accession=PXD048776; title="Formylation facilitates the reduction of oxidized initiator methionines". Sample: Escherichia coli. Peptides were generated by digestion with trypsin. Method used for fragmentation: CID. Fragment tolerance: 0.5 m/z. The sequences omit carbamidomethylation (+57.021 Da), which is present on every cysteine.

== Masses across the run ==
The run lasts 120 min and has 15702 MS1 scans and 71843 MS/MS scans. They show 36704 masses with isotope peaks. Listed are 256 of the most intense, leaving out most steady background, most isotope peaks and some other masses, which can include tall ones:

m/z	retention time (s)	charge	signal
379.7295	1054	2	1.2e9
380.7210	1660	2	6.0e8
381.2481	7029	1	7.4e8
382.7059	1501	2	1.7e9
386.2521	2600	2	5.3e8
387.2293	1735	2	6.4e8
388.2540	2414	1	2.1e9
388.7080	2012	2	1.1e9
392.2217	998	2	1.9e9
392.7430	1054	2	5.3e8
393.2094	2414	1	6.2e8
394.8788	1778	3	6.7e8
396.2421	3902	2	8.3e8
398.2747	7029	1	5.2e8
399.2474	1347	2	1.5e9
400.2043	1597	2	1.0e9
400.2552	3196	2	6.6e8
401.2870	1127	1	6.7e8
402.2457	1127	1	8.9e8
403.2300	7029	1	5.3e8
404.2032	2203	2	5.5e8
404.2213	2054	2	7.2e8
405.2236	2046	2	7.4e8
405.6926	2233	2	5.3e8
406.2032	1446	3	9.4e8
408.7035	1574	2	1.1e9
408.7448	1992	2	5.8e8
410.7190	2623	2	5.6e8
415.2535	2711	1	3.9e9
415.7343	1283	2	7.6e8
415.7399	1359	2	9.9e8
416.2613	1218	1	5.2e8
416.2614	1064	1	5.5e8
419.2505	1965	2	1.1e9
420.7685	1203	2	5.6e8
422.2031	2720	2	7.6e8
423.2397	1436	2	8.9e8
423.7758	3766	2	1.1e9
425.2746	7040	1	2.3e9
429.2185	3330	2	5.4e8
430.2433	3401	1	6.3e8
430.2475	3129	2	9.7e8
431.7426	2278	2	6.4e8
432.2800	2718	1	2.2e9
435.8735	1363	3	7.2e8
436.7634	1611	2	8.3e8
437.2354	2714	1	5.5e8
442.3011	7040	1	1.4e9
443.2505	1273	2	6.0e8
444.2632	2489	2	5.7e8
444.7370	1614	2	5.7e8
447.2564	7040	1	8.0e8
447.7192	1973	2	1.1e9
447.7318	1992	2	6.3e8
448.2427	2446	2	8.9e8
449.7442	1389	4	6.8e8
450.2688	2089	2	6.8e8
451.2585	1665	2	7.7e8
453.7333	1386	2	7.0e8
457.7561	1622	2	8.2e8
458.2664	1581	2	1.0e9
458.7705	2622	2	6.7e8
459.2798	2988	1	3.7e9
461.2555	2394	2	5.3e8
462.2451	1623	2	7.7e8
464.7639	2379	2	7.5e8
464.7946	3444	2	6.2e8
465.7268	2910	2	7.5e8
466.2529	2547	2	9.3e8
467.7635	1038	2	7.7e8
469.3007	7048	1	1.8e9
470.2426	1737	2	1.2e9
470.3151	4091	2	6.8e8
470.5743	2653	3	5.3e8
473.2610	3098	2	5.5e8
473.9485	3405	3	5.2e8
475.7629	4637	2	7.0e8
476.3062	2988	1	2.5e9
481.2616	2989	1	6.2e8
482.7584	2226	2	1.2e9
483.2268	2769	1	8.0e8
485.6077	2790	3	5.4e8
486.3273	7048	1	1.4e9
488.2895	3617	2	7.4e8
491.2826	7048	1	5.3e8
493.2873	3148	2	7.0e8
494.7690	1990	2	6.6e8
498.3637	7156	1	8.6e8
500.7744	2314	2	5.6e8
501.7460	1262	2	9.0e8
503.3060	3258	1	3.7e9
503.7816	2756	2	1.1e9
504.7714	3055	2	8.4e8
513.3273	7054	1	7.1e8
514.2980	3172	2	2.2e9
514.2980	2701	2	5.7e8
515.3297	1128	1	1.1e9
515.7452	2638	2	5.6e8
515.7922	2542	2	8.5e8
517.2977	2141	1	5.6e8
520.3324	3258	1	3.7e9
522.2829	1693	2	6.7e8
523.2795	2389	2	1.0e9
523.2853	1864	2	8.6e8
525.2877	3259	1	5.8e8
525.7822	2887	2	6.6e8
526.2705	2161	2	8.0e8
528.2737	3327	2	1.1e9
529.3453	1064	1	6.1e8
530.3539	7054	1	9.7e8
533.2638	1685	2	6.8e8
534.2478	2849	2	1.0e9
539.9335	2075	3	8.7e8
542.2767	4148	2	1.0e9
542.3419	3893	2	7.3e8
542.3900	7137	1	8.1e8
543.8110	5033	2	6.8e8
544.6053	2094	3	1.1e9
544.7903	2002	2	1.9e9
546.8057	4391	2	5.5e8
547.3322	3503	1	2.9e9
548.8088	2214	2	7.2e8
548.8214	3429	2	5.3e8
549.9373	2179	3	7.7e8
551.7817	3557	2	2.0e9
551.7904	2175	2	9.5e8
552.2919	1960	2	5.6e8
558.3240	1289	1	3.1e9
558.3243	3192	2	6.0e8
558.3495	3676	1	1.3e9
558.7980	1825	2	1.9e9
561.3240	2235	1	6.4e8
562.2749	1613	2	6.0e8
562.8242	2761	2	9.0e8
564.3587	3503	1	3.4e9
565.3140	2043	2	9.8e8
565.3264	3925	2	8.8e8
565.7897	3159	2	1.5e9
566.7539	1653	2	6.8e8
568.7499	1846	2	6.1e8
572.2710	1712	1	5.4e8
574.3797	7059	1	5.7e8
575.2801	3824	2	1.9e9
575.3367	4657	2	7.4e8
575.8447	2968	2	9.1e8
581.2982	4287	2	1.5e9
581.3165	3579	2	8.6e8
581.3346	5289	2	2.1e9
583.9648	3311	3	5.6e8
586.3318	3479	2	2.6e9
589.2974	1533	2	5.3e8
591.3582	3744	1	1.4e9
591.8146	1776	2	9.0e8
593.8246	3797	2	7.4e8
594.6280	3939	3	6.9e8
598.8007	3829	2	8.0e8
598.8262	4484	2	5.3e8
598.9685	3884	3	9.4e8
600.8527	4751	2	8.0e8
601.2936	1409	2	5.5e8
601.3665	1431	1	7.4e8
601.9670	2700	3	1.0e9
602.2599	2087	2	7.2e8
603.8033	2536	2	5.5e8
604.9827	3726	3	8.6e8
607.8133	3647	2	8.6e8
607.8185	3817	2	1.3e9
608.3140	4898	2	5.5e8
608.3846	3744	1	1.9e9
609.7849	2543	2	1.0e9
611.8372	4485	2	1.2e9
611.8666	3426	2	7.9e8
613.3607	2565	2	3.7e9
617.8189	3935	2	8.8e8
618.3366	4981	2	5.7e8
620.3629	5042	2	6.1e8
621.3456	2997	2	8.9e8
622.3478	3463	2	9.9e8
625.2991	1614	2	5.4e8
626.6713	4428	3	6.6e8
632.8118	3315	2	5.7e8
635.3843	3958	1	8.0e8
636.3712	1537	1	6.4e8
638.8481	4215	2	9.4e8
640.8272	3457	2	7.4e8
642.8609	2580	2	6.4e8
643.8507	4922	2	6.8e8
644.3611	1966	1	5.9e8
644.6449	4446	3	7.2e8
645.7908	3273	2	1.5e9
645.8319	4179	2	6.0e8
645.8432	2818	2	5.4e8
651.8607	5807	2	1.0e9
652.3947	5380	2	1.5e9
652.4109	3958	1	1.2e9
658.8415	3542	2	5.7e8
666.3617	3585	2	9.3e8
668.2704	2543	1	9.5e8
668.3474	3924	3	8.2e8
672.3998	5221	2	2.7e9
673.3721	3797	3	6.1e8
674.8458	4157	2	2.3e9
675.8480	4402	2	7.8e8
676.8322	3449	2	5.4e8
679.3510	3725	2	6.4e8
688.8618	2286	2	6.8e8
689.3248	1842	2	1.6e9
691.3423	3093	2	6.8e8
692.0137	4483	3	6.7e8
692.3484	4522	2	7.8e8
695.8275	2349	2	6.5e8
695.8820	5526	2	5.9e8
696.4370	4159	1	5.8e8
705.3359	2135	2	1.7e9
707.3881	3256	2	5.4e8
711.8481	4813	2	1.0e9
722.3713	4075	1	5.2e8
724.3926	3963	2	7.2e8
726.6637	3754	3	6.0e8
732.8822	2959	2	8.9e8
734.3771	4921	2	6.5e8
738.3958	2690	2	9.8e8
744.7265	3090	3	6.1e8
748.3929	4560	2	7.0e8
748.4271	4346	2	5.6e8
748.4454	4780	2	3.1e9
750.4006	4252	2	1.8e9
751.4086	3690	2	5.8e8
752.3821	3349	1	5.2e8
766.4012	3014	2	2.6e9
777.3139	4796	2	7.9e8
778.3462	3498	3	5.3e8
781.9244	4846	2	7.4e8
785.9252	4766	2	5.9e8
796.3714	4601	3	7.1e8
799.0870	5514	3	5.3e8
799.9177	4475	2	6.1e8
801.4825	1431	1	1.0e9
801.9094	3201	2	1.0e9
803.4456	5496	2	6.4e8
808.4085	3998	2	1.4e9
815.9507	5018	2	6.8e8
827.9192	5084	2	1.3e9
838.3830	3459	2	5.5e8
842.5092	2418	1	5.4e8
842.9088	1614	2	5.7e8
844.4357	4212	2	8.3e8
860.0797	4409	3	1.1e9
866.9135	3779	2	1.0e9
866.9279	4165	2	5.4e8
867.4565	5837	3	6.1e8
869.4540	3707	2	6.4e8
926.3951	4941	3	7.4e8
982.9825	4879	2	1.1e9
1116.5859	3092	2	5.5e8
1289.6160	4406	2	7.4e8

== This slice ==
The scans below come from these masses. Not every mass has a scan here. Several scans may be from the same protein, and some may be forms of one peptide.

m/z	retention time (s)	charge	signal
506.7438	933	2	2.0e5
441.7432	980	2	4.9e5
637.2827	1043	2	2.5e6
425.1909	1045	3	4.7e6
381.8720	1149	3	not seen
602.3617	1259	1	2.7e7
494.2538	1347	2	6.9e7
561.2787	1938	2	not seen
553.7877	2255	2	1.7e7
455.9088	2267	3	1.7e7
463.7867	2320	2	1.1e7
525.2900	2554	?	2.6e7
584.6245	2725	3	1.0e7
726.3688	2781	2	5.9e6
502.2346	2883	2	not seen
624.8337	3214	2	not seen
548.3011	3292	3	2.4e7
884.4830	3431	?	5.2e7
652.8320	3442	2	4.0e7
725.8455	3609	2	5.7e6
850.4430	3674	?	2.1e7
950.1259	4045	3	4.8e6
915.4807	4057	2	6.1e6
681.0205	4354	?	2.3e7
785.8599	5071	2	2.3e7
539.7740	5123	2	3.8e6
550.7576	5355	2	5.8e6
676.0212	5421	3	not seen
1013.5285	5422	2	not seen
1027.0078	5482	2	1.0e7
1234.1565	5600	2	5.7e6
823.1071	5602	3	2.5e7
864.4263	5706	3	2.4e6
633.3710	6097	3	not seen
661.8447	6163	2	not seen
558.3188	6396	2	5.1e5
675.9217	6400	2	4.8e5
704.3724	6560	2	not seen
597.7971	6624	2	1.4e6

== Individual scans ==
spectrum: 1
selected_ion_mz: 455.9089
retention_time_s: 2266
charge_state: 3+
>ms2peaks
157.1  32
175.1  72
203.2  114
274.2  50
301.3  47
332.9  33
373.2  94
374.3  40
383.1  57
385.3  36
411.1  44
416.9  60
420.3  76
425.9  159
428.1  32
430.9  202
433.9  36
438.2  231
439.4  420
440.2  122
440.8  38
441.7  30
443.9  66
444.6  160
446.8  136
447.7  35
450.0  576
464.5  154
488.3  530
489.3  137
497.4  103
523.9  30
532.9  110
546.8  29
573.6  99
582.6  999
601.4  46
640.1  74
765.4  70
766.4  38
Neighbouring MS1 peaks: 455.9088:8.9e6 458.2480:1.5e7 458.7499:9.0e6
Candidates:
1. SDVHPQTLDVVR | confident
Ion assignments: 373.2 [y3], 488.3 [y4], 601.4 [y5], 301.3 [y5++], 464.5 [y8++], 532.9 [y9++], 582.6 [y10++], 640.1 [y11++], 203.2 [b2], 332.9 [b6++], 765.4 [b7], 497.4 [b9++], 546.8 [b10++], 573.6 [y10-H2O++], 430.9 [b8-H2O++], 439.4 [b4 or b8++], 450.0 [parent-H2O+++], 489.3 [y4 13C], 766.4 [b7 13C]

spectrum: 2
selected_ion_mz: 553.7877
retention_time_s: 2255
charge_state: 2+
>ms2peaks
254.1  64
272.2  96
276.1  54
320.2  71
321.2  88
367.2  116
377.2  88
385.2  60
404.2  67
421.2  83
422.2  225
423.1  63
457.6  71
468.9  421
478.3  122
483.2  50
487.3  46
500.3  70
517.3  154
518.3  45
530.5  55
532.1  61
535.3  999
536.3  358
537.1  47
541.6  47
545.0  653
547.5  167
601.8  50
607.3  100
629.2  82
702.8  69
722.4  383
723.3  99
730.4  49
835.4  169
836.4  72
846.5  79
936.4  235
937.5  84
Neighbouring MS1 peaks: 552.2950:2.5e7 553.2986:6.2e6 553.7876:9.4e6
Candidates:
1. GITLDETTTR | confident
Ion assignments: 276.1 [y2], 377.2 [y3], 478.3 [y4], 607.3 [y5], 722.4 [y6], 835.4 [y7], 936.4 [y8], 468.9 [y8++], 272.2 [b3], 385.2 [b4], 500.3 [b5], 629.2 [b6], 730.4 [b7], 254.1 [b3-H2O], 367.2 [b4-H2O], 483.2 [b5-NH3], 545.0 [parent-H2O++], 723.3 [y6 13C], 836.4 [y7 13C], 937.5 [y8 13C]

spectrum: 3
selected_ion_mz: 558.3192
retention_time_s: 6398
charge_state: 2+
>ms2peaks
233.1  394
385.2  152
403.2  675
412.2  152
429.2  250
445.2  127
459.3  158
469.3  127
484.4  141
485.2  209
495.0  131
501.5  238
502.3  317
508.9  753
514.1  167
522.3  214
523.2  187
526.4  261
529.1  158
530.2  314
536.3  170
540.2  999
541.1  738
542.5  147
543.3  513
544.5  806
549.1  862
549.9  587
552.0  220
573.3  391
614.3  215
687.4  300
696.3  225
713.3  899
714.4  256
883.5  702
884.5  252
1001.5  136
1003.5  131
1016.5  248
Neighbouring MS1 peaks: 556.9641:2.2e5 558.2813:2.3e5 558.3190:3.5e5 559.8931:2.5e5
Candidates:
1. SDILNAVGITL | confident
Ion assignments: 233.1 [y2], 403.2 [y4], 502.3 [y5], 573.3 [y6], 687.4 [y7], 429.2 [b4], 543.3 [b5], 614.3 [b6], 713.3 [b7], 883.5 [b9], 385.2 [y4-H2O], 412.2 [b4-NH3], 696.3 [b7-NH3], 549.1 [parent-H2O++], 714.4 [b7 13C], 884.5 [b9 13C]

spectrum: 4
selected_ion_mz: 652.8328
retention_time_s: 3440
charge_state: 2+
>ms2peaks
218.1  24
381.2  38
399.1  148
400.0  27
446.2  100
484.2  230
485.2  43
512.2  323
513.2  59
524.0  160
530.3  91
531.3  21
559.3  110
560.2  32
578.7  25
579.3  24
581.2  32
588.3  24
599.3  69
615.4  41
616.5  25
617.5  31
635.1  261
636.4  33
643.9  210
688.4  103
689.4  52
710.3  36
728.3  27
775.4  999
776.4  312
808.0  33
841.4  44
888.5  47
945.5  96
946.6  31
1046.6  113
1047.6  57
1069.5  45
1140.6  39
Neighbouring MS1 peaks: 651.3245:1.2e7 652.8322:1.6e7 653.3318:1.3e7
Candidates:
1. EETGISELDIAK | confident
Ion assignments: 218.1 [y2], 446.2 [y4], 559.3 [y5], 688.4 [y6], 775.4 [y7], 888.5 [y8], 945.5 [y9], 1046.6 [y10], 524.0 [y10++], 588.3 [y11++], 530.3 [b5], 579.3 [y11-H2O++], 399.1 [b4-H2O], 512.2 [b5-H2O], 599.3 [b6-H2O], 728.3 [b7-H2O], 841.4 [b8-H2O], 1069.5 [b10-H2O], 1140.6 [b11-H2O], 643.9 [parent-H2O++], 400.0 [b4-H2O 13C], 531.3 [b5 13C], 560.2 [y5 13C], 689.4 [y6 13C], 776.4 [y7 13C], 946.6 [y9 13C], 1047.6 [y10 13C]

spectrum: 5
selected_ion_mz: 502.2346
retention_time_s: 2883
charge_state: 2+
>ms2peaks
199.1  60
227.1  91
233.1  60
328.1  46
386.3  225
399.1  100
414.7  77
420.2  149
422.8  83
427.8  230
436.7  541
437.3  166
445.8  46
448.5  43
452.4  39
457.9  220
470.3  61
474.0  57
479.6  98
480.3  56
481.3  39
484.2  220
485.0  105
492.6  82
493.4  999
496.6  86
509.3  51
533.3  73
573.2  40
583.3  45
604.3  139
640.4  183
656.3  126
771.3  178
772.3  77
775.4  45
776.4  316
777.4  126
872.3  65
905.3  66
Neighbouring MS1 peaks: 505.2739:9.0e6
Candidates:
1. HAHYFDTL | fairly confident
Ion assignments: 233.1 [y2], 509.3 [b4], 656.3 [b5], 771.3 [b6], 386.3 [b6++], 872.3 [b7], 436.7 [b7++], 640.4 [y5-H2O], 328.1 [b3-H2O], 493.4 [parent-H2O++], 772.3 [b6 13C]

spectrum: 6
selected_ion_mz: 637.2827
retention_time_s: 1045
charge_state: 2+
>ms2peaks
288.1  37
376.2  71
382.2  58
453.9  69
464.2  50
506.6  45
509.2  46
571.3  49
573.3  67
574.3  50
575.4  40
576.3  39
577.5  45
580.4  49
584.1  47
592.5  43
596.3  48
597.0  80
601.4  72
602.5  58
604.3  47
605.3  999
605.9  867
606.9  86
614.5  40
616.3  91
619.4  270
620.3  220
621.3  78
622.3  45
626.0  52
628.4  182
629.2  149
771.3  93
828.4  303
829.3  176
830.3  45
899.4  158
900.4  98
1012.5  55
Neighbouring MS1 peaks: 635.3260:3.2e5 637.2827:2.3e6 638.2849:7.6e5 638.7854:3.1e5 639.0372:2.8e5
Candidates:
1. GGM(ox)LAGHEESGGR | confident
Ion assignments: 376.2 [y4], 771.3 [y7], 828.4 [y8], 899.4 [y9], 1012.5 [y10], 580.4 [y11++], 616.3 [y6-H2O], 628.4 [parent-H2O++], 829.3 [y8 13C], 900.4 [y9 13C]

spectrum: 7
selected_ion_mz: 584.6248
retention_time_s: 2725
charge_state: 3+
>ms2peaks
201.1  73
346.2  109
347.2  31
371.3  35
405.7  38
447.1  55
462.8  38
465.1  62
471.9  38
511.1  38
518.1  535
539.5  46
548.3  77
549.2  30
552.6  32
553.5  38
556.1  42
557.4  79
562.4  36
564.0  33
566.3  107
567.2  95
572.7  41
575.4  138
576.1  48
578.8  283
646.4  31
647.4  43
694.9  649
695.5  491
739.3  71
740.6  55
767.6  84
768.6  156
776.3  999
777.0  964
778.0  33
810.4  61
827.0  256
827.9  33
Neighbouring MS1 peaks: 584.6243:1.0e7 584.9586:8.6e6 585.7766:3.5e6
Candidates:
1. VTYPSTHGVYEETIR | confident
Ion assignments: 647.4 [y5], 810.4 [y6], 405.7 [y6++], 646.4 [y11++], 694.9 [y12++], 776.3 [y13++], 827.0 [y14++], 201.1 [b2], 548.3 [b5], 471.9 [b9++], 553.5 [b10++], 371.3 [y3-H2O], 767.6 [y13-H2O++], 346.2 [b3-H2O], 462.8 [b9-H2O++], 518.1 [y13+++ or y4], 578.8 [parent-H2O+++], 549.2 [b5 13C]

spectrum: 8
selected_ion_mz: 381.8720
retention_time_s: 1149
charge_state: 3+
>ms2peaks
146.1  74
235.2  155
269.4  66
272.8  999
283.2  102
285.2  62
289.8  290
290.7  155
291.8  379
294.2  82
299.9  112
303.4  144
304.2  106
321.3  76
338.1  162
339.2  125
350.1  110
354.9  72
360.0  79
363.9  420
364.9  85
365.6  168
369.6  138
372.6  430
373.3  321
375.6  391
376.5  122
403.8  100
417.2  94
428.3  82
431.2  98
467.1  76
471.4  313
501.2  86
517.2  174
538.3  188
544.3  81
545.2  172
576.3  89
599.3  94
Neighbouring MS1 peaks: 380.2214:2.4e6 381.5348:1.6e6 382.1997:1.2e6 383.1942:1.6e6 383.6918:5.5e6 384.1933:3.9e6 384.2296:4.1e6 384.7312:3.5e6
Candidates:
1. RHVGGVAEYR | confident
Ion assignments: 338.1 [y2], 467.1 [y3], 538.3 [y4], 294.2 [b2], 403.8 [b8++], 321.3 [y2-NH3]

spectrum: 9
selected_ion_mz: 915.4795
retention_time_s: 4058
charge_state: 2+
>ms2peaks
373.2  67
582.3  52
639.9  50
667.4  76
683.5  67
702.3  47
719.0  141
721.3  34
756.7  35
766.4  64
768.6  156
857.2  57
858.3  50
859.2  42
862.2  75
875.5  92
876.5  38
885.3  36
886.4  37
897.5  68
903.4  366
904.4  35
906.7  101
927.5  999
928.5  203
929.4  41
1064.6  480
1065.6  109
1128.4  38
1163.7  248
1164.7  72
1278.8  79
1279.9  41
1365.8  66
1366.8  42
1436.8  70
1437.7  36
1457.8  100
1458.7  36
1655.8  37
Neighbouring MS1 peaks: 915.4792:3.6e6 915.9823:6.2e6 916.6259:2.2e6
Compared with scan 1, this peptide measures about 464.24 Da heavier. Shared peaks include scan 1's y3, y10++ and y11++. Shifted by that mass: that scan's b2 to 667.4 (b6 here).
Candidates:
1. FFVASDVHPQTLDVVR | confident
Ion assignments: 373.2 [y3], 927.5 [y8], 1064.6 [y9], 1163.7 [y10], 582.3 [y10++], 1278.8 [y11], 639.9 [y11++], 1365.8 [y12], 683.5 [y12++], 1436.8 [y13], 719.0 [y13++], 768.6 [y14++], 667.4 [b6], 766.4 [b7], 903.4 [b8], 1457.8 [b13], 1655.8 [b15], 885.3 [b8-H2O], 875.5 [a8], 906.7 [parent-H2O++], 904.4 [b8 13C], 928.5 [y8 13C], 1065.6 [y9 13C], 1164.7 [y10 13C], 1279.9 [y11 13C], 1366.8 [y12 13C], 1437.7 [y13 13C], 1458.7 [b13 13C]

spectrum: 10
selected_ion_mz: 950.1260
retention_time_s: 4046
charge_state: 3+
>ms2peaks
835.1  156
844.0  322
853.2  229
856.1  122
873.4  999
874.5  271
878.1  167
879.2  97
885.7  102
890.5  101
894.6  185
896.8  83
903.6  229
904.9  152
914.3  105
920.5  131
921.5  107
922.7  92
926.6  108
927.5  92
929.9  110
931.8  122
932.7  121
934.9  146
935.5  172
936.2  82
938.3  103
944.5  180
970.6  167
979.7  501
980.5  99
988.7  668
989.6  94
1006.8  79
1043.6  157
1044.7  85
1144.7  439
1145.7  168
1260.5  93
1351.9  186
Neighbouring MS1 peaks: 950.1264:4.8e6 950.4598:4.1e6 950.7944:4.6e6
Candidates:
1. SIENFDAM(ox)GIHTGDSITVAPAQTLTDK | fairly confident
Ion assignments: 873.4 [y8], 944.5 [y9], 1043.6 [y10], 1144.7 [y11], 878.1 [y17++], 934.9 [y18++], 1260.5 [y24++], 853.2 [b16++], 903.6 [b17++], 988.7 [b19++], 1351.9 [b26++], 844.0 [b16-H2O++], 979.7 [b19-H2O++], 874.5 [y8 13C], 1044.7 [y10 13C], 1145.7 [y11 13C]

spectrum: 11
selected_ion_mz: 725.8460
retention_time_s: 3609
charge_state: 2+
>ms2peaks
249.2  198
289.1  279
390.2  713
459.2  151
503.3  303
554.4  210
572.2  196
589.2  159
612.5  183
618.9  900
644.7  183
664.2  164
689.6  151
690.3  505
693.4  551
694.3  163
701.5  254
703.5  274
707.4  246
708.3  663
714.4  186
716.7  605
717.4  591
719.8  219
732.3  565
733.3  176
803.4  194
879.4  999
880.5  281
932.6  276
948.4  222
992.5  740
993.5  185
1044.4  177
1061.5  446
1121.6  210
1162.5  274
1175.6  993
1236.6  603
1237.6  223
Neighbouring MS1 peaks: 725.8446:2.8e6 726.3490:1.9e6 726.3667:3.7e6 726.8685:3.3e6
Candidates:
1. TLDELM(ox)NDITGGR | confident
Ion assignments: 289.1 [y3], 390.2 [y4], 503.3 [y5], 732.3 [y7], 879.4 [y8], 992.5 [y9], 1121.6 [y10], 1236.6 [y11], 618.9 [y11++], 459.2 [b4], 572.2 [b5], 948.4 [b8], 1061.5 [b9], 1162.5 [b10], 714.4 [y7-H2O], 554.4 [b5-H2O], 1044.4 [b9-NH3], 716.7 [parent-H2O++], 733.3 [y7 13C], 880.5 [y8 13C], 993.5 [y9 13C], 1237.6 [y11 13C]

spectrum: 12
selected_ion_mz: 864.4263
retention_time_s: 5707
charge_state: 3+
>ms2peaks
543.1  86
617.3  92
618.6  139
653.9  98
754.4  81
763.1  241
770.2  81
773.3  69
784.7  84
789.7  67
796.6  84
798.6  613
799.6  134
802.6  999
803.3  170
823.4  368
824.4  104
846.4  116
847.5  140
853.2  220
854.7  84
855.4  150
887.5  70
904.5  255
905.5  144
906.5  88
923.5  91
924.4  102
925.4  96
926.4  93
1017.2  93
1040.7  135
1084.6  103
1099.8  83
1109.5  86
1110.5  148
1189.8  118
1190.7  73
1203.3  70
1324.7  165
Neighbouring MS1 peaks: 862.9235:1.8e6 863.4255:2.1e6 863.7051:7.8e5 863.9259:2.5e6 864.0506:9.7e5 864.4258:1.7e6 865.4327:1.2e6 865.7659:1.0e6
Candidates:
1. DAPDLDLFHPAEVSPDEAIELAAR | leaning
Ion assignments: 1084.6 [y10], 543.1 [y10++], 784.7 [y15++], 853.2 [y16++], 1040.7 [y19++], 1203.3 [y22++], 887.5 [b8], 754.4 [b14++], 803.3 [b15++], 1017.2 [b19++], 855.4 [y8-NH3]

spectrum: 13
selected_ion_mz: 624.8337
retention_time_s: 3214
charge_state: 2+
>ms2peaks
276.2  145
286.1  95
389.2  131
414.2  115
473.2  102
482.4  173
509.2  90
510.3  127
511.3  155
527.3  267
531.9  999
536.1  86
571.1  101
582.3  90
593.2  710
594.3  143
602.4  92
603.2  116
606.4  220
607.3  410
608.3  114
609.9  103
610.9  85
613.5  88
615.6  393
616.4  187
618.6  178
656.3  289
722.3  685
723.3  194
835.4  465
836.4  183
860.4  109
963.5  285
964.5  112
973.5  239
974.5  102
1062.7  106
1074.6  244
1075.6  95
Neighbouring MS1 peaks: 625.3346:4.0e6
Candidates:
1. SVVQIEGM(ox)LTR | confident
Ion assignments: 276.2 [y2], 389.2 [y3], 536.1 [y4], 593.2 [y5], 722.3 [y6], 835.4 [y7], 963.5 [y8], 482.4 [y8++], 1062.7 [y9], 531.9 [y9++], 286.1 [b3], 414.2 [b4], 527.3 [b5], 656.3 [b6], 860.4 [b8], 973.5 [b9], 1074.6 [b10], 509.2 [b5-H2O], 510.3 [b5-NH3], 615.6 [parent-H2O++], 594.3 [y5 13C], 723.3 [y6 13C], 836.4 [y7 13C], 964.5 [y8 13C], 974.5 [b9 13C], 1075.6 [b10 13C]

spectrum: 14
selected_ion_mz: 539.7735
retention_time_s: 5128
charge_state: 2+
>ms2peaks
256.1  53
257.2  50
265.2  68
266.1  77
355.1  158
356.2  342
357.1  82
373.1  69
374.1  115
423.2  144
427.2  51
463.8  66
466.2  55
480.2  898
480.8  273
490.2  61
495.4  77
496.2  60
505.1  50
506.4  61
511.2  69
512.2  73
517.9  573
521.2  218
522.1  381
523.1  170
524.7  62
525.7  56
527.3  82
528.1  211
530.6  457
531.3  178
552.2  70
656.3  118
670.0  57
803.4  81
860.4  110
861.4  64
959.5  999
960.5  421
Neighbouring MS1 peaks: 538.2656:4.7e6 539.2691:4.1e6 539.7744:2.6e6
Candidates:
1. QGVLEEFGVT | confident
Ion assignments: 423.2 [y4], 552.2 [y5], 527.3 [b5], 656.3 [b6], 803.4 [b7], 860.4 [b8], 959.5 [b9], 530.6 [parent-H2O++], 861.4 [b8 13C], 960.5 [b9 13C]

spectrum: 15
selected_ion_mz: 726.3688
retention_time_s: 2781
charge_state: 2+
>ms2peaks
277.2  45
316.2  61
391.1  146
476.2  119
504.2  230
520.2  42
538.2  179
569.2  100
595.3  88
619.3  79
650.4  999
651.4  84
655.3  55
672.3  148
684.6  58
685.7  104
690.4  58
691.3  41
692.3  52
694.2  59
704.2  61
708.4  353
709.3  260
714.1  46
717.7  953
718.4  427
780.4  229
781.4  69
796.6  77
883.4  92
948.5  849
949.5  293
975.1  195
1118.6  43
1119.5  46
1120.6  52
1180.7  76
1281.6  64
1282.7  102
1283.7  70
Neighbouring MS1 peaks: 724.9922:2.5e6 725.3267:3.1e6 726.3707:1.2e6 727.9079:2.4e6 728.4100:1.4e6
Candidates:
1. LM(diox)NLPAPNPEAPR | fairly confident
Ion assignments: 569.2 [y5], 780.4 [y7], 948.5 [y9], 277.2 [b2], 391.1 [b3], 504.2 [b4], 672.3 [b6], 883.4 [b8], 1180.7 [b11], 655.3 [b6-NH3], 476.2 [a4], 717.7 [parent-H2O++], 781.4 [y7 13C], 949.5 [y9 13C]

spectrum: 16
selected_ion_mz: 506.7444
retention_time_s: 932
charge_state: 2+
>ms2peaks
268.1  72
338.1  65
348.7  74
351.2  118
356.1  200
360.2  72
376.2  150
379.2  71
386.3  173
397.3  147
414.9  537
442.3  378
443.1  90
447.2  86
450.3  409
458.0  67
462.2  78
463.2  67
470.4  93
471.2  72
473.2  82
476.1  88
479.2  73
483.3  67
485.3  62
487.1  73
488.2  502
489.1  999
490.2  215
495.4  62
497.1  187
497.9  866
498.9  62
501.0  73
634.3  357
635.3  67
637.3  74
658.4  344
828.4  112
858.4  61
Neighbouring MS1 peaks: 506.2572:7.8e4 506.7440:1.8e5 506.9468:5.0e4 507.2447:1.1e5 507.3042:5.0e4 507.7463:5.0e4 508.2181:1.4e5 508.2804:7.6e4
Relative to scan 6, the neutral mass is about 261.08 Da lighter. Shared peaks include scan 6's y4 and y8. Moved by the same mass, divided by the ion's charge: that scan's y11++ to 450.3 (y9++ here).
Candidates:
1. LAGHEESGGR | confident
Ion assignments: 376.2 [y4], 634.3 [y6], 386.3 [y7++], 828.4 [y8], 414.9 [y8++], 450.3 [y9++], 379.2 [b4], 637.3 [b6], 487.1 [y5-H2O], 351.2 [a4], 497.9 [parent-H2O++], 635.3 [y6 13C]

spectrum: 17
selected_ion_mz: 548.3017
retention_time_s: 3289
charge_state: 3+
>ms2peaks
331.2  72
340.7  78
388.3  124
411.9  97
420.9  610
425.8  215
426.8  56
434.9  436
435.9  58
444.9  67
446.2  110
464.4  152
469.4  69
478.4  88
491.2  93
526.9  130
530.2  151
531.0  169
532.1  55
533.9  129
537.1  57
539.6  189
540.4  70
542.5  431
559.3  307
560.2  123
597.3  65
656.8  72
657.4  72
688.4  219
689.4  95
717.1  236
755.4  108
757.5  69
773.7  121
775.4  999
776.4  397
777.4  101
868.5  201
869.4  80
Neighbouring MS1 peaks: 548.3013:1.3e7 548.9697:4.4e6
Compared with scan 4, the neutral mass is about 338.23 Da heavier. Recurring here: scan 4's y4, y5, y6 and y7. Moved by the same mass: that scan's b5 to 868.5 (b8 here).
Candidates:
1. PLKEETGISELDIAK | confident
Ion assignments: 331.2 [y3], 446.2 [y4], 559.3 [y5], 688.4 [y6], 775.4 [y7], 388.3 [y7++], 444.9 [y8++], 717.1 [y13++], 773.7 [y14++], 597.3 [b5], 755.4 [b7], 868.5 [b8], 434.9 [b8++], 656.8 [b12++], 757.5 [y7-H2O], 464.4 [y9-H2O++], 425.8 [b8-H2O++], 469.4 [b9-H2O++], 533.9 [b10-H2O++], 478.4 [b9++ or y13+++], 542.5 [parent-H2O+++], 560.2 [y5 13C], 689.4 [y6 13C], 776.4 [y7 13C], 869.4 [b8 13C]

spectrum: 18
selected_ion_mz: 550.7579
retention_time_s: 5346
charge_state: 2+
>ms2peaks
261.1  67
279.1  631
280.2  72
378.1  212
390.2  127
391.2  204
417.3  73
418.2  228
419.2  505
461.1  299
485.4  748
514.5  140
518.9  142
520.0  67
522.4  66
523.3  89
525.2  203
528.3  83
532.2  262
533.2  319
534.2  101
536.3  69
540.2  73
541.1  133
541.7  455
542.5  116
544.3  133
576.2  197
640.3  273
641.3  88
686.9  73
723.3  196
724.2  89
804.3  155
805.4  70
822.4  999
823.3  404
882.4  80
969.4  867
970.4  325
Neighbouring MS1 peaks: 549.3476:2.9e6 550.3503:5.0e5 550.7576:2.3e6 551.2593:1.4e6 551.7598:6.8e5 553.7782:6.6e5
Candidates:
1. AFGGGADFVM(ox)L | confident
Ion assignments: 279.1 [y2], 378.1 [y3], 525.2 [y4], 640.3 [y5], 882.4 [y9], 390.2 [b5], 461.1 [b6], 576.2 [b7], 723.3 [b8], 822.4 [b9], 969.4 [b10], 261.1 [y2-H2O], 804.3 [b9-H2O], 541.7 [parent-H2O++], 641.3 [y5 13C], 724.2 [b8 13C], 823.3 [b9 13C], 970.4 [b10 13C]

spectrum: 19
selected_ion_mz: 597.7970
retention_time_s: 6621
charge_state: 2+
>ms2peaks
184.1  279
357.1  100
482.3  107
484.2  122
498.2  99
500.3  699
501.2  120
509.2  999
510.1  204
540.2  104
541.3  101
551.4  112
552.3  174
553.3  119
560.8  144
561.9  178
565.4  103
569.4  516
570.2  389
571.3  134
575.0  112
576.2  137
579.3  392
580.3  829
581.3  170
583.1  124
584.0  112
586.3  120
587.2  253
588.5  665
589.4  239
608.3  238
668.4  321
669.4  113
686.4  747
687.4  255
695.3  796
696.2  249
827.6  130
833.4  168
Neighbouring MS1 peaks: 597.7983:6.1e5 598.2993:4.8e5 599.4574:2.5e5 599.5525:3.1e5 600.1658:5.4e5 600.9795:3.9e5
Candidates:
1. LSDALSVFDDL | fairly confident
Ion assignments: 509.2 [y4], 608.3 [y5], 695.3 [y6], 500.3 [b5], 587.2 [b6], 686.4 [b7], 833.4 [b8], 482.3 [b5-H2O], 569.4 [b6-H2O], 668.4 [b7-H2O], 588.5 [parent-H2O++], 501.2 [b5 13C], 510.1 [y4 13C], 669.4 [b7-H2O 13C], 687.4 [b7 13C], 696.2 [y6 13C]

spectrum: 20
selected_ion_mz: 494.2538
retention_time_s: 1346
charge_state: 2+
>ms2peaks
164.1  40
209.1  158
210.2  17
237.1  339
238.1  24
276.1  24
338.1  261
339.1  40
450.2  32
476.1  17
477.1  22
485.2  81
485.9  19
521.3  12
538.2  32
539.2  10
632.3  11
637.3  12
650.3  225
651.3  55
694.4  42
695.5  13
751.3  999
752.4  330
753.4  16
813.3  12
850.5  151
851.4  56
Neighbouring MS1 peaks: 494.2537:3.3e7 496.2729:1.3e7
Candidates:
1. HVGGVAEYR | confident
Ion assignments: 338.1 [y2], 538.2 [y4], 694.4 [y6], 751.3 [y7], 850.5 [y8], 237.1 [b2], 450.2 [b5], 650.3 [b7], 276.1 [b3-H2O], 632.3 [b7-H2O], 209.1 [a2], 485.2 [parent-H2O++], 539.2 [y4 13C], 651.3 [b7 13C], 695.5 [y6 13C], 752.4 [y7 13C], 851.4 [y8 13C]

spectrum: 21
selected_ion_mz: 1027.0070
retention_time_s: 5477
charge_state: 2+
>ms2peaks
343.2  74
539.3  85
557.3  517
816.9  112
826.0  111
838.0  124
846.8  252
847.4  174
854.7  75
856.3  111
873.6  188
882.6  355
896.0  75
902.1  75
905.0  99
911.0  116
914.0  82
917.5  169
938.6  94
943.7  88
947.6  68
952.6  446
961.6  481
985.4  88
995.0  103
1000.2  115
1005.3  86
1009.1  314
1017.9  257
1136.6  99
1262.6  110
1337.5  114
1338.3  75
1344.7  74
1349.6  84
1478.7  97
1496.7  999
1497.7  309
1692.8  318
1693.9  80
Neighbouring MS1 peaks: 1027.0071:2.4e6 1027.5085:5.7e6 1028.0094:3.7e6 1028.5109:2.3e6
Candidates:
1. LIDYGFHAPTM(ox)SFPVAGTL | confident
Ion assignments: 557.3 [y6], 938.6 [y9], 1136.6 [y11], 1344.7 [y13], 856.3 [y16++], 914.0 [y17++], 917.5 [b8], 1262.6 [b11], 1349.6 [b12], 1496.7 [b13], 1692.8 [b15], 882.6 [b16++], 911.0 [b17++], 343.2 [y4-H2O], 539.3 [y6-H2O], 905.0 [y17-H2O++], 1478.7 [b13-H2O], 873.6 [b16-H2O++], 902.1 [b17-H2O++], 952.6 [b18-H2O++], 961.6 [b18++ or y18-H2O++], 1017.9 [parent-H2O++], 1497.7 [b13 13C]

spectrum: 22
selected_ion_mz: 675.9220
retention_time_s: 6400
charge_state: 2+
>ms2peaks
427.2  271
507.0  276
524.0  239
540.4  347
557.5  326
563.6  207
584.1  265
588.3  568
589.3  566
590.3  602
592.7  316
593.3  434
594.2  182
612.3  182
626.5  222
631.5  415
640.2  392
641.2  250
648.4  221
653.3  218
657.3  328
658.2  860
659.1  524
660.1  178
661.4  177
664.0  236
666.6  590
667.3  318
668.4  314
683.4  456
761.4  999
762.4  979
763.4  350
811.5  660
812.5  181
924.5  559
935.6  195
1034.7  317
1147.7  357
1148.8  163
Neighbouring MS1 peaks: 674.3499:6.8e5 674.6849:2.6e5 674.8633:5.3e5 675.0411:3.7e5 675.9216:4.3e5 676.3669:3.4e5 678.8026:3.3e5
Candidates:
1. SILILGAGPIVIGQ | confident
Ion assignments: 626.5 [y6], 683.4 [y7], 811.5 [y9], 924.5 [y10], 427.2 [b4], 540.4 [b5], 935.6 [b10], 1034.7 [b11], 1147.7 [b12], 666.6 [parent-H2O++], 812.5 [y9 13C], 1148.8 [b12 13C]

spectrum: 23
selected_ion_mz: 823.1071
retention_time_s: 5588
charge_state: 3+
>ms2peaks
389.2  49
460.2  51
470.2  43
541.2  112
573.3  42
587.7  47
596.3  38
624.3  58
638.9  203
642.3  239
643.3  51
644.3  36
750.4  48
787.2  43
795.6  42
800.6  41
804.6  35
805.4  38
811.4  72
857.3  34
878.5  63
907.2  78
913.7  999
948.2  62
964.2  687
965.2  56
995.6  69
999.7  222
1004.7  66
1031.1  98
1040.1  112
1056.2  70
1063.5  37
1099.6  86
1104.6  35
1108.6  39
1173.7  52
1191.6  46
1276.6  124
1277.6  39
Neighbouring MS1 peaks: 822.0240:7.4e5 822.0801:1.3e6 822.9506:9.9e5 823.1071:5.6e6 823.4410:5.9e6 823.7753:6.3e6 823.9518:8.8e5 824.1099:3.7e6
Candidates:
1. DIQLATPPQVGAPATEYAALAELK | confident
Ion assignments: 389.2 [y3], 460.2 [y4], 573.3 [y5], 878.5 [y8], 1108.6 [y10], 1276.6 [y12], 638.9 [y12++], 913.7 [y18++], 964.2 [y19++], 999.7 [y20++], 1056.2 [y21++], 470.2 [b4], 541.2 [b5], 642.3 [b6], 1063.5 [b10], 1191.6 [b12], 596.3 [b12++], 795.6 [b16++], 1004.7 [b20++], 1040.1 [b21++], 1104.6 [b22++], 624.3 [b6-H2O], 1173.7 [b12-H2O], 995.6 [b20-H2O++], 1031.1 [b21-H2O++], 643.3 [b6 13C], 1277.6 [y12 13C]

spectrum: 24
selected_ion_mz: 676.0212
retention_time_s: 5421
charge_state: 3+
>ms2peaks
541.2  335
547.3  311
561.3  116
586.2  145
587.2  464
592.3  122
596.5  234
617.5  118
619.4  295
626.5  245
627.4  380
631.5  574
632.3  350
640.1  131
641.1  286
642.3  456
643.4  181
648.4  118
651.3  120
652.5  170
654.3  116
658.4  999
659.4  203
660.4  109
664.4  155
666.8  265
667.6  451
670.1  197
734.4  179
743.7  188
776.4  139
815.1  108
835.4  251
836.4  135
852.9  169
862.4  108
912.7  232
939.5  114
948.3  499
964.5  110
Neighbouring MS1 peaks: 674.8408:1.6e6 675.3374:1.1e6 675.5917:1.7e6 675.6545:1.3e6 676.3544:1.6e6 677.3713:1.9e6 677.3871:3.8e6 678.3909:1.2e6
Compared with scan 23, this peptide measures about 441.26 Da lighter. The peaks in common include that scan's b5, b6 and b12++. Moved by the same mass: that scan's y12 to 835.4 (y8 here).
Candidates:
1. DIQLATPPQVGAPATEYAAL | leaning
Ion assignments: 835.4 [y8], 541.2 [b5], 642.3 [b6], 964.5 [b9], 596.5 [b12++], 912.7 [b18++], 948.3 [b19++], 670.1 [parent-H2O+++], 643.4 [b6 13C]

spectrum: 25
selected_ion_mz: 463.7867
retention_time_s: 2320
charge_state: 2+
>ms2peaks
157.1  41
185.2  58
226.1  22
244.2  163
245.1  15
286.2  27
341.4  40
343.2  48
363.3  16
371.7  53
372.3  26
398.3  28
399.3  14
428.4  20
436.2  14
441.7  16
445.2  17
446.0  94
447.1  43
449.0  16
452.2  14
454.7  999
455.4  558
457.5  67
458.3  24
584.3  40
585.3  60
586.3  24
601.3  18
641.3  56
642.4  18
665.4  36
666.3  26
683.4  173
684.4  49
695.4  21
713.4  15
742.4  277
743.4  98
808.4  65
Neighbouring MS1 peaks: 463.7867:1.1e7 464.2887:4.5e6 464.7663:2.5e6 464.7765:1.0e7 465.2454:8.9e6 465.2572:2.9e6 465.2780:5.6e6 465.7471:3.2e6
Candidates:
1. ALTGQIVPK | confident
Ion assignments: 244.2 [y2], 641.3 [y6], 742.4 [y7], 371.7 [y7++], 428.4 [y8++], 185.2 [b2], 286.2 [b3], 683.4 [b7], 226.1 [y2-H2O], 665.4 [b7-H2O], 157.1 [a2], 454.7 [parent-H2O++], 642.4 [y6 13C], 684.4 [b7 13C], 743.4 [y7 13C]

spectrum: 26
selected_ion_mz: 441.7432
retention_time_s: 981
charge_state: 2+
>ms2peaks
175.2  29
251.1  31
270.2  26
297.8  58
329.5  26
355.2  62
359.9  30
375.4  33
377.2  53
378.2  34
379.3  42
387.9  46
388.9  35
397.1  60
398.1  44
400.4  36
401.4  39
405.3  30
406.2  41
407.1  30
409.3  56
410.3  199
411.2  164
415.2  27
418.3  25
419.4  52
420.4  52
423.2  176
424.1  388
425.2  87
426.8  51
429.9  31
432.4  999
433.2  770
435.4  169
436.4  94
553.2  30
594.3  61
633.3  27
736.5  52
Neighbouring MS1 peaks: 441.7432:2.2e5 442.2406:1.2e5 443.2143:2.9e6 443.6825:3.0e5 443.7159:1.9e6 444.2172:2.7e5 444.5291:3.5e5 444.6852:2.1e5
Candidates: none found

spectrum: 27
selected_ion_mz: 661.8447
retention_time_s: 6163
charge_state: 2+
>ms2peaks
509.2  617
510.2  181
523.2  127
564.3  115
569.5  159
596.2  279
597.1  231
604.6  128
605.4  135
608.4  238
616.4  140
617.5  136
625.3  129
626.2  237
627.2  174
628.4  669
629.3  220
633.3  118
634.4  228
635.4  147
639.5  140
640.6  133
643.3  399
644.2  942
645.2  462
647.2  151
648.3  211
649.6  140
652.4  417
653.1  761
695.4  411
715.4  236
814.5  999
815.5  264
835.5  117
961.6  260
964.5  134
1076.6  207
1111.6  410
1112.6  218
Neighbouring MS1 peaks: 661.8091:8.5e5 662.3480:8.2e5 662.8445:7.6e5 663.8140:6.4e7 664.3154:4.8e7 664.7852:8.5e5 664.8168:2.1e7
Relative to scan 19, the neutral mass is about 128.10 Da heavier. Shared peaks include scan 19's y4, y5 and y6. Shifted by that mass: that scan's b5 to 628.4 (b6 here), b6 to 715.4 (b7 here), b7 to 814.5 (b8 here), b8 to 961.6 (b9 here).
Candidates:
1. KLSDALSVFDDL | confident
Ion assignments: 509.2 [y4], 608.4 [y5], 695.4 [y6], 628.4 [b6], 715.4 [b7], 814.5 [b8], 961.6 [b9], 1076.6 [b10], 653.1 [parent-H2O++], 510.2 [y4 13C], 629.3 [b6 13C], 815.5 [b8 13C]

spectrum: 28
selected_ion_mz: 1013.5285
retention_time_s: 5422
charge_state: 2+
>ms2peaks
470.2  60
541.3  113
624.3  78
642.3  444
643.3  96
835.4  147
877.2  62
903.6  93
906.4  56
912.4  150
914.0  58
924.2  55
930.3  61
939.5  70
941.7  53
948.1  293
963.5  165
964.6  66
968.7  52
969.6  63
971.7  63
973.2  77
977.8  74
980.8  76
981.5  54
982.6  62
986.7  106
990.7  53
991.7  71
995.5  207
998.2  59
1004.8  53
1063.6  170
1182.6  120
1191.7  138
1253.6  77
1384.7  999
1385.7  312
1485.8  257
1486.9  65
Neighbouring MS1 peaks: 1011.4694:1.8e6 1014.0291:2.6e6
Compared with scan 23, this peptide measures about 441.26 Da lighter. The peaks in common include that scan's b4, b5, b6, b10 and b12. Shifted by that mass: scan 23's y12 to 835.4 (y8 here).
Candidates:
1. DIQLATPPQVGAPATEYAAL | fairly confident
Ion assignments: 835.4 [y8], 906.4 [y9], 963.5 [y10], 1384.7 [y14], 1485.8 [y15], 470.2 [b4], 541.3 [b5], 642.3 [b6], 964.6 [b9], 1063.6 [b10], 1191.7 [b12], 624.3 [b6-H2O], 643.3 [b6 13C], 1385.7 [y14 13C], 1486.9 [y15 13C]

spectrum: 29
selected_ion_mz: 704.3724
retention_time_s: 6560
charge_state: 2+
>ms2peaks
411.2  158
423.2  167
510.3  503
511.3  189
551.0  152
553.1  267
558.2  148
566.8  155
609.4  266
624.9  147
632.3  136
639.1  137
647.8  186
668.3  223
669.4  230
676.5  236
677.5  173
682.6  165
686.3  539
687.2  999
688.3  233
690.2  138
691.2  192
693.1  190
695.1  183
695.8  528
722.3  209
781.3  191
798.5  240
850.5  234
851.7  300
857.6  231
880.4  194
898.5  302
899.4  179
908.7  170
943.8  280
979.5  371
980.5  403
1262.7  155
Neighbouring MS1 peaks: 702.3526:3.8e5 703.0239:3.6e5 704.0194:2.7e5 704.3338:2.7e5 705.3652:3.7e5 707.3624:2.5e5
Candidates:
1. EDAIEQIVSYLK | confident
Ion assignments: 423.2 [y3], 510.3 [y4], 609.4 [y5], 722.3 [y6], 850.5 [y7], 979.5 [y8], 558.2 [b5], 686.3 [b6], 898.5 [b8], 411.2 [b4-H2O], 668.3 [b6-H2O], 781.3 [b7-H2O], 880.4 [b8-H2O], 695.8 [parent-H2O++], 511.3 [y4 13C], 899.4 [b8 13C]

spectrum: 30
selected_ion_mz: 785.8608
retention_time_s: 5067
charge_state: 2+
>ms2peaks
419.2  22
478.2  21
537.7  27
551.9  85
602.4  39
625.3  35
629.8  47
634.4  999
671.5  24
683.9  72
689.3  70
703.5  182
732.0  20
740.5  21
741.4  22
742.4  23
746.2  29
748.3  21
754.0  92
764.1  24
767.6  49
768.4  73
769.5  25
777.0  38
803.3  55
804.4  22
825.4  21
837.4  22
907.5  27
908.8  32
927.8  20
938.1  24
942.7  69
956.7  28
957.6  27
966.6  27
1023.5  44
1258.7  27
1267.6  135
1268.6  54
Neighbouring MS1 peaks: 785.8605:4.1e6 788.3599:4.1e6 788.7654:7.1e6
Candidates:
1. FGVPM(ox)GYGGPHAAFF | confident
Ion assignments: 689.3 [y6], 803.3 [y8], 966.6 [y9], 1023.5 [y10], 1267.6 [y12], 634.4 [y12++], 683.9 [y13++], 768.4 [b7], 825.4 [b8], 1258.7 [b13], 703.5 [b14++], 777.0 [parent-H2O++], 769.5 [b7 13C], 804.4 [y8 13C], 1268.6 [y12 13C]

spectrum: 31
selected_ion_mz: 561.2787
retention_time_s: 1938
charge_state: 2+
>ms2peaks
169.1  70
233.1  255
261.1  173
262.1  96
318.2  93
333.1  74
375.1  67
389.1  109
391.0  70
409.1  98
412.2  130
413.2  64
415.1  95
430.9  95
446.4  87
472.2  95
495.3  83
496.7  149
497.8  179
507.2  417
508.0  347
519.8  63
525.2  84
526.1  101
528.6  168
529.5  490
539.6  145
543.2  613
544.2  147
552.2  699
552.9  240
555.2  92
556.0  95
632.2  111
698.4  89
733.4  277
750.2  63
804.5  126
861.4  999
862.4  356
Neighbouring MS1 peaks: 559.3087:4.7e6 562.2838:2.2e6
Candidates:
1. M(ox)IGATADAIDK | confident
Ion assignments: 262.1 [y2], 375.1 [y3], 632.2 [y6], 733.4 [y7], 804.5 [y8], 861.4 [y9], 261.1 [b2], 318.2 [b3], 389.1 [b4], 472.2 [b5-H2O], 543.2 [b6-H2O], 233.1 [a2], 552.2 [parent-H2O++], 862.4 [y9 13C]

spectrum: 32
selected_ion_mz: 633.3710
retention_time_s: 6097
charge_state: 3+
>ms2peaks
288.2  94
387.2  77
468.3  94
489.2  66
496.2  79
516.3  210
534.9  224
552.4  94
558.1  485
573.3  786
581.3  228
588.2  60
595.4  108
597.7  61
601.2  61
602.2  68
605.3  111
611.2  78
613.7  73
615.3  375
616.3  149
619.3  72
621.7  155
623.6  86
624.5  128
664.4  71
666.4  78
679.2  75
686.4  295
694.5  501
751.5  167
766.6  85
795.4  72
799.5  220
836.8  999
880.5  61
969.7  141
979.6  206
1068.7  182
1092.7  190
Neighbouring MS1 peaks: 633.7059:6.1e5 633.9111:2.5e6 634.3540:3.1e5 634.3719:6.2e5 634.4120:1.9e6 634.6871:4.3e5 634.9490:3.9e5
Candidates: unidentified

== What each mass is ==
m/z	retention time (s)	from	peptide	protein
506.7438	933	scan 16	LAGHEESGGR	guaC
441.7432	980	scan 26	not assigned	-
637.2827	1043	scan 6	GGM(ox)LAGHEESGGR	guaC
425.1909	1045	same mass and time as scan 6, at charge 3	GGM(ox)LAGHEESGGR	guaC
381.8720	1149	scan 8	RHVGGVAEYR	guaC
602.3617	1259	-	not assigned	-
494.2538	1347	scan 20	HVGGVAEYR	guaC
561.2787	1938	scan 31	M(ox)IGATADAIDK	carB
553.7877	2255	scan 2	GITLDETTTR	gcvP
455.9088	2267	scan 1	SDVHPQTLDVVR	gcvP
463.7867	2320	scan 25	ALTGQIVPK	gcvP
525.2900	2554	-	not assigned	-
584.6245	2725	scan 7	VTYPSTHGVYEETIR	gcvP
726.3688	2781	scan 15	LM(diox)NLPAPNPEAPR	accD
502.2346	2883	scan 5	HAHYFDTL	gcvP
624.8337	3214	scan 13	SVVQIEGM(ox)LTR	gcvP
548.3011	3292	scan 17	PLKEETGISELDIAK	gcvP
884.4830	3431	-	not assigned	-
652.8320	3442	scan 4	EETGISELDIAK	gcvP
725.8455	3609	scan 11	TLDELM(ox)NDITGGR	carB
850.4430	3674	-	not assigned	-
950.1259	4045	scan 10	SIENFDAM(ox)GIHTGDSITVAPAQTLTDK	carB
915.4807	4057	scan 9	FFVASDVHPQTLDVVR	gcvP
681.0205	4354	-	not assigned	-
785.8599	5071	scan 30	FGVPM(ox)GYGGPHAAFF	gcvP
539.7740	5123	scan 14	QGVLEEFGVT	carB
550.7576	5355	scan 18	AFGGGADFVM(ox)L	guaC
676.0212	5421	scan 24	DIQLATPPQVGAPATEYAAL (uncertain)	gcvP, if the peptide is right
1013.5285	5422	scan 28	DIQLATPPQVGAPATEYAAL	gcvP
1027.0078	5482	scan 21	LIDYGFHAPTM(ox)SFPVAGTL	gcvP
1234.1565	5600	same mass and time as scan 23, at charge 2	DIQLATPPQVGAPATEYAALAELK	gcvP
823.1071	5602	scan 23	DIQLATPPQVGAPATEYAALAELK	gcvP
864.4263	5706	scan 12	DAPDLDLFHPAEVSPDEAIELAAR (uncertain)	pmbA, if the peptide is right
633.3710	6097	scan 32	not assigned	-
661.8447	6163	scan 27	KLSDALSVFDDL	radA
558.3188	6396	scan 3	SDILNAVGITL	gcvP
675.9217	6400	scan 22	SILILGAGPIVIGQ	carB
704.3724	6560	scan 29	EDAIEQIVSYLK	yeaG
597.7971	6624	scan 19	LSDALSVFDDL	radA

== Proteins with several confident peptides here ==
- Scans 1, 2, 3, 4, 5, 7, 9, 13, 17, 21, 23, 25, 28 and 30: 14 peptides of Glycine dehydrogenase (decarboxylating) (gcvP, Q8XD33). These scans cover residues 40-72, 173-188, 273-287, 384-391, 414-430, 651-665, 738-748, 821-835 and 837-855 of its 957 residues. Scan 24 may belong here too.
- Scans 6, 8, 16, 18 and 20: 5 peptides of GMP reductase (guaC, Q8X984). These scans cover residues 231-254 and 277-286 of its 347 residues.
- Scans 10, 11, 14, 22 and 31: 5 peptides of Carbamoyl phosphate synthase large chain (carB, P00968). These scans cover residues 9-22, 105-125, 233-259 and 331-343 of its 1073 residues.
- Scans 19 and 27: 2 peptides of DNA repair protein RadA (radA, P24554). These scans cover residues 449-460 of its 460 residues.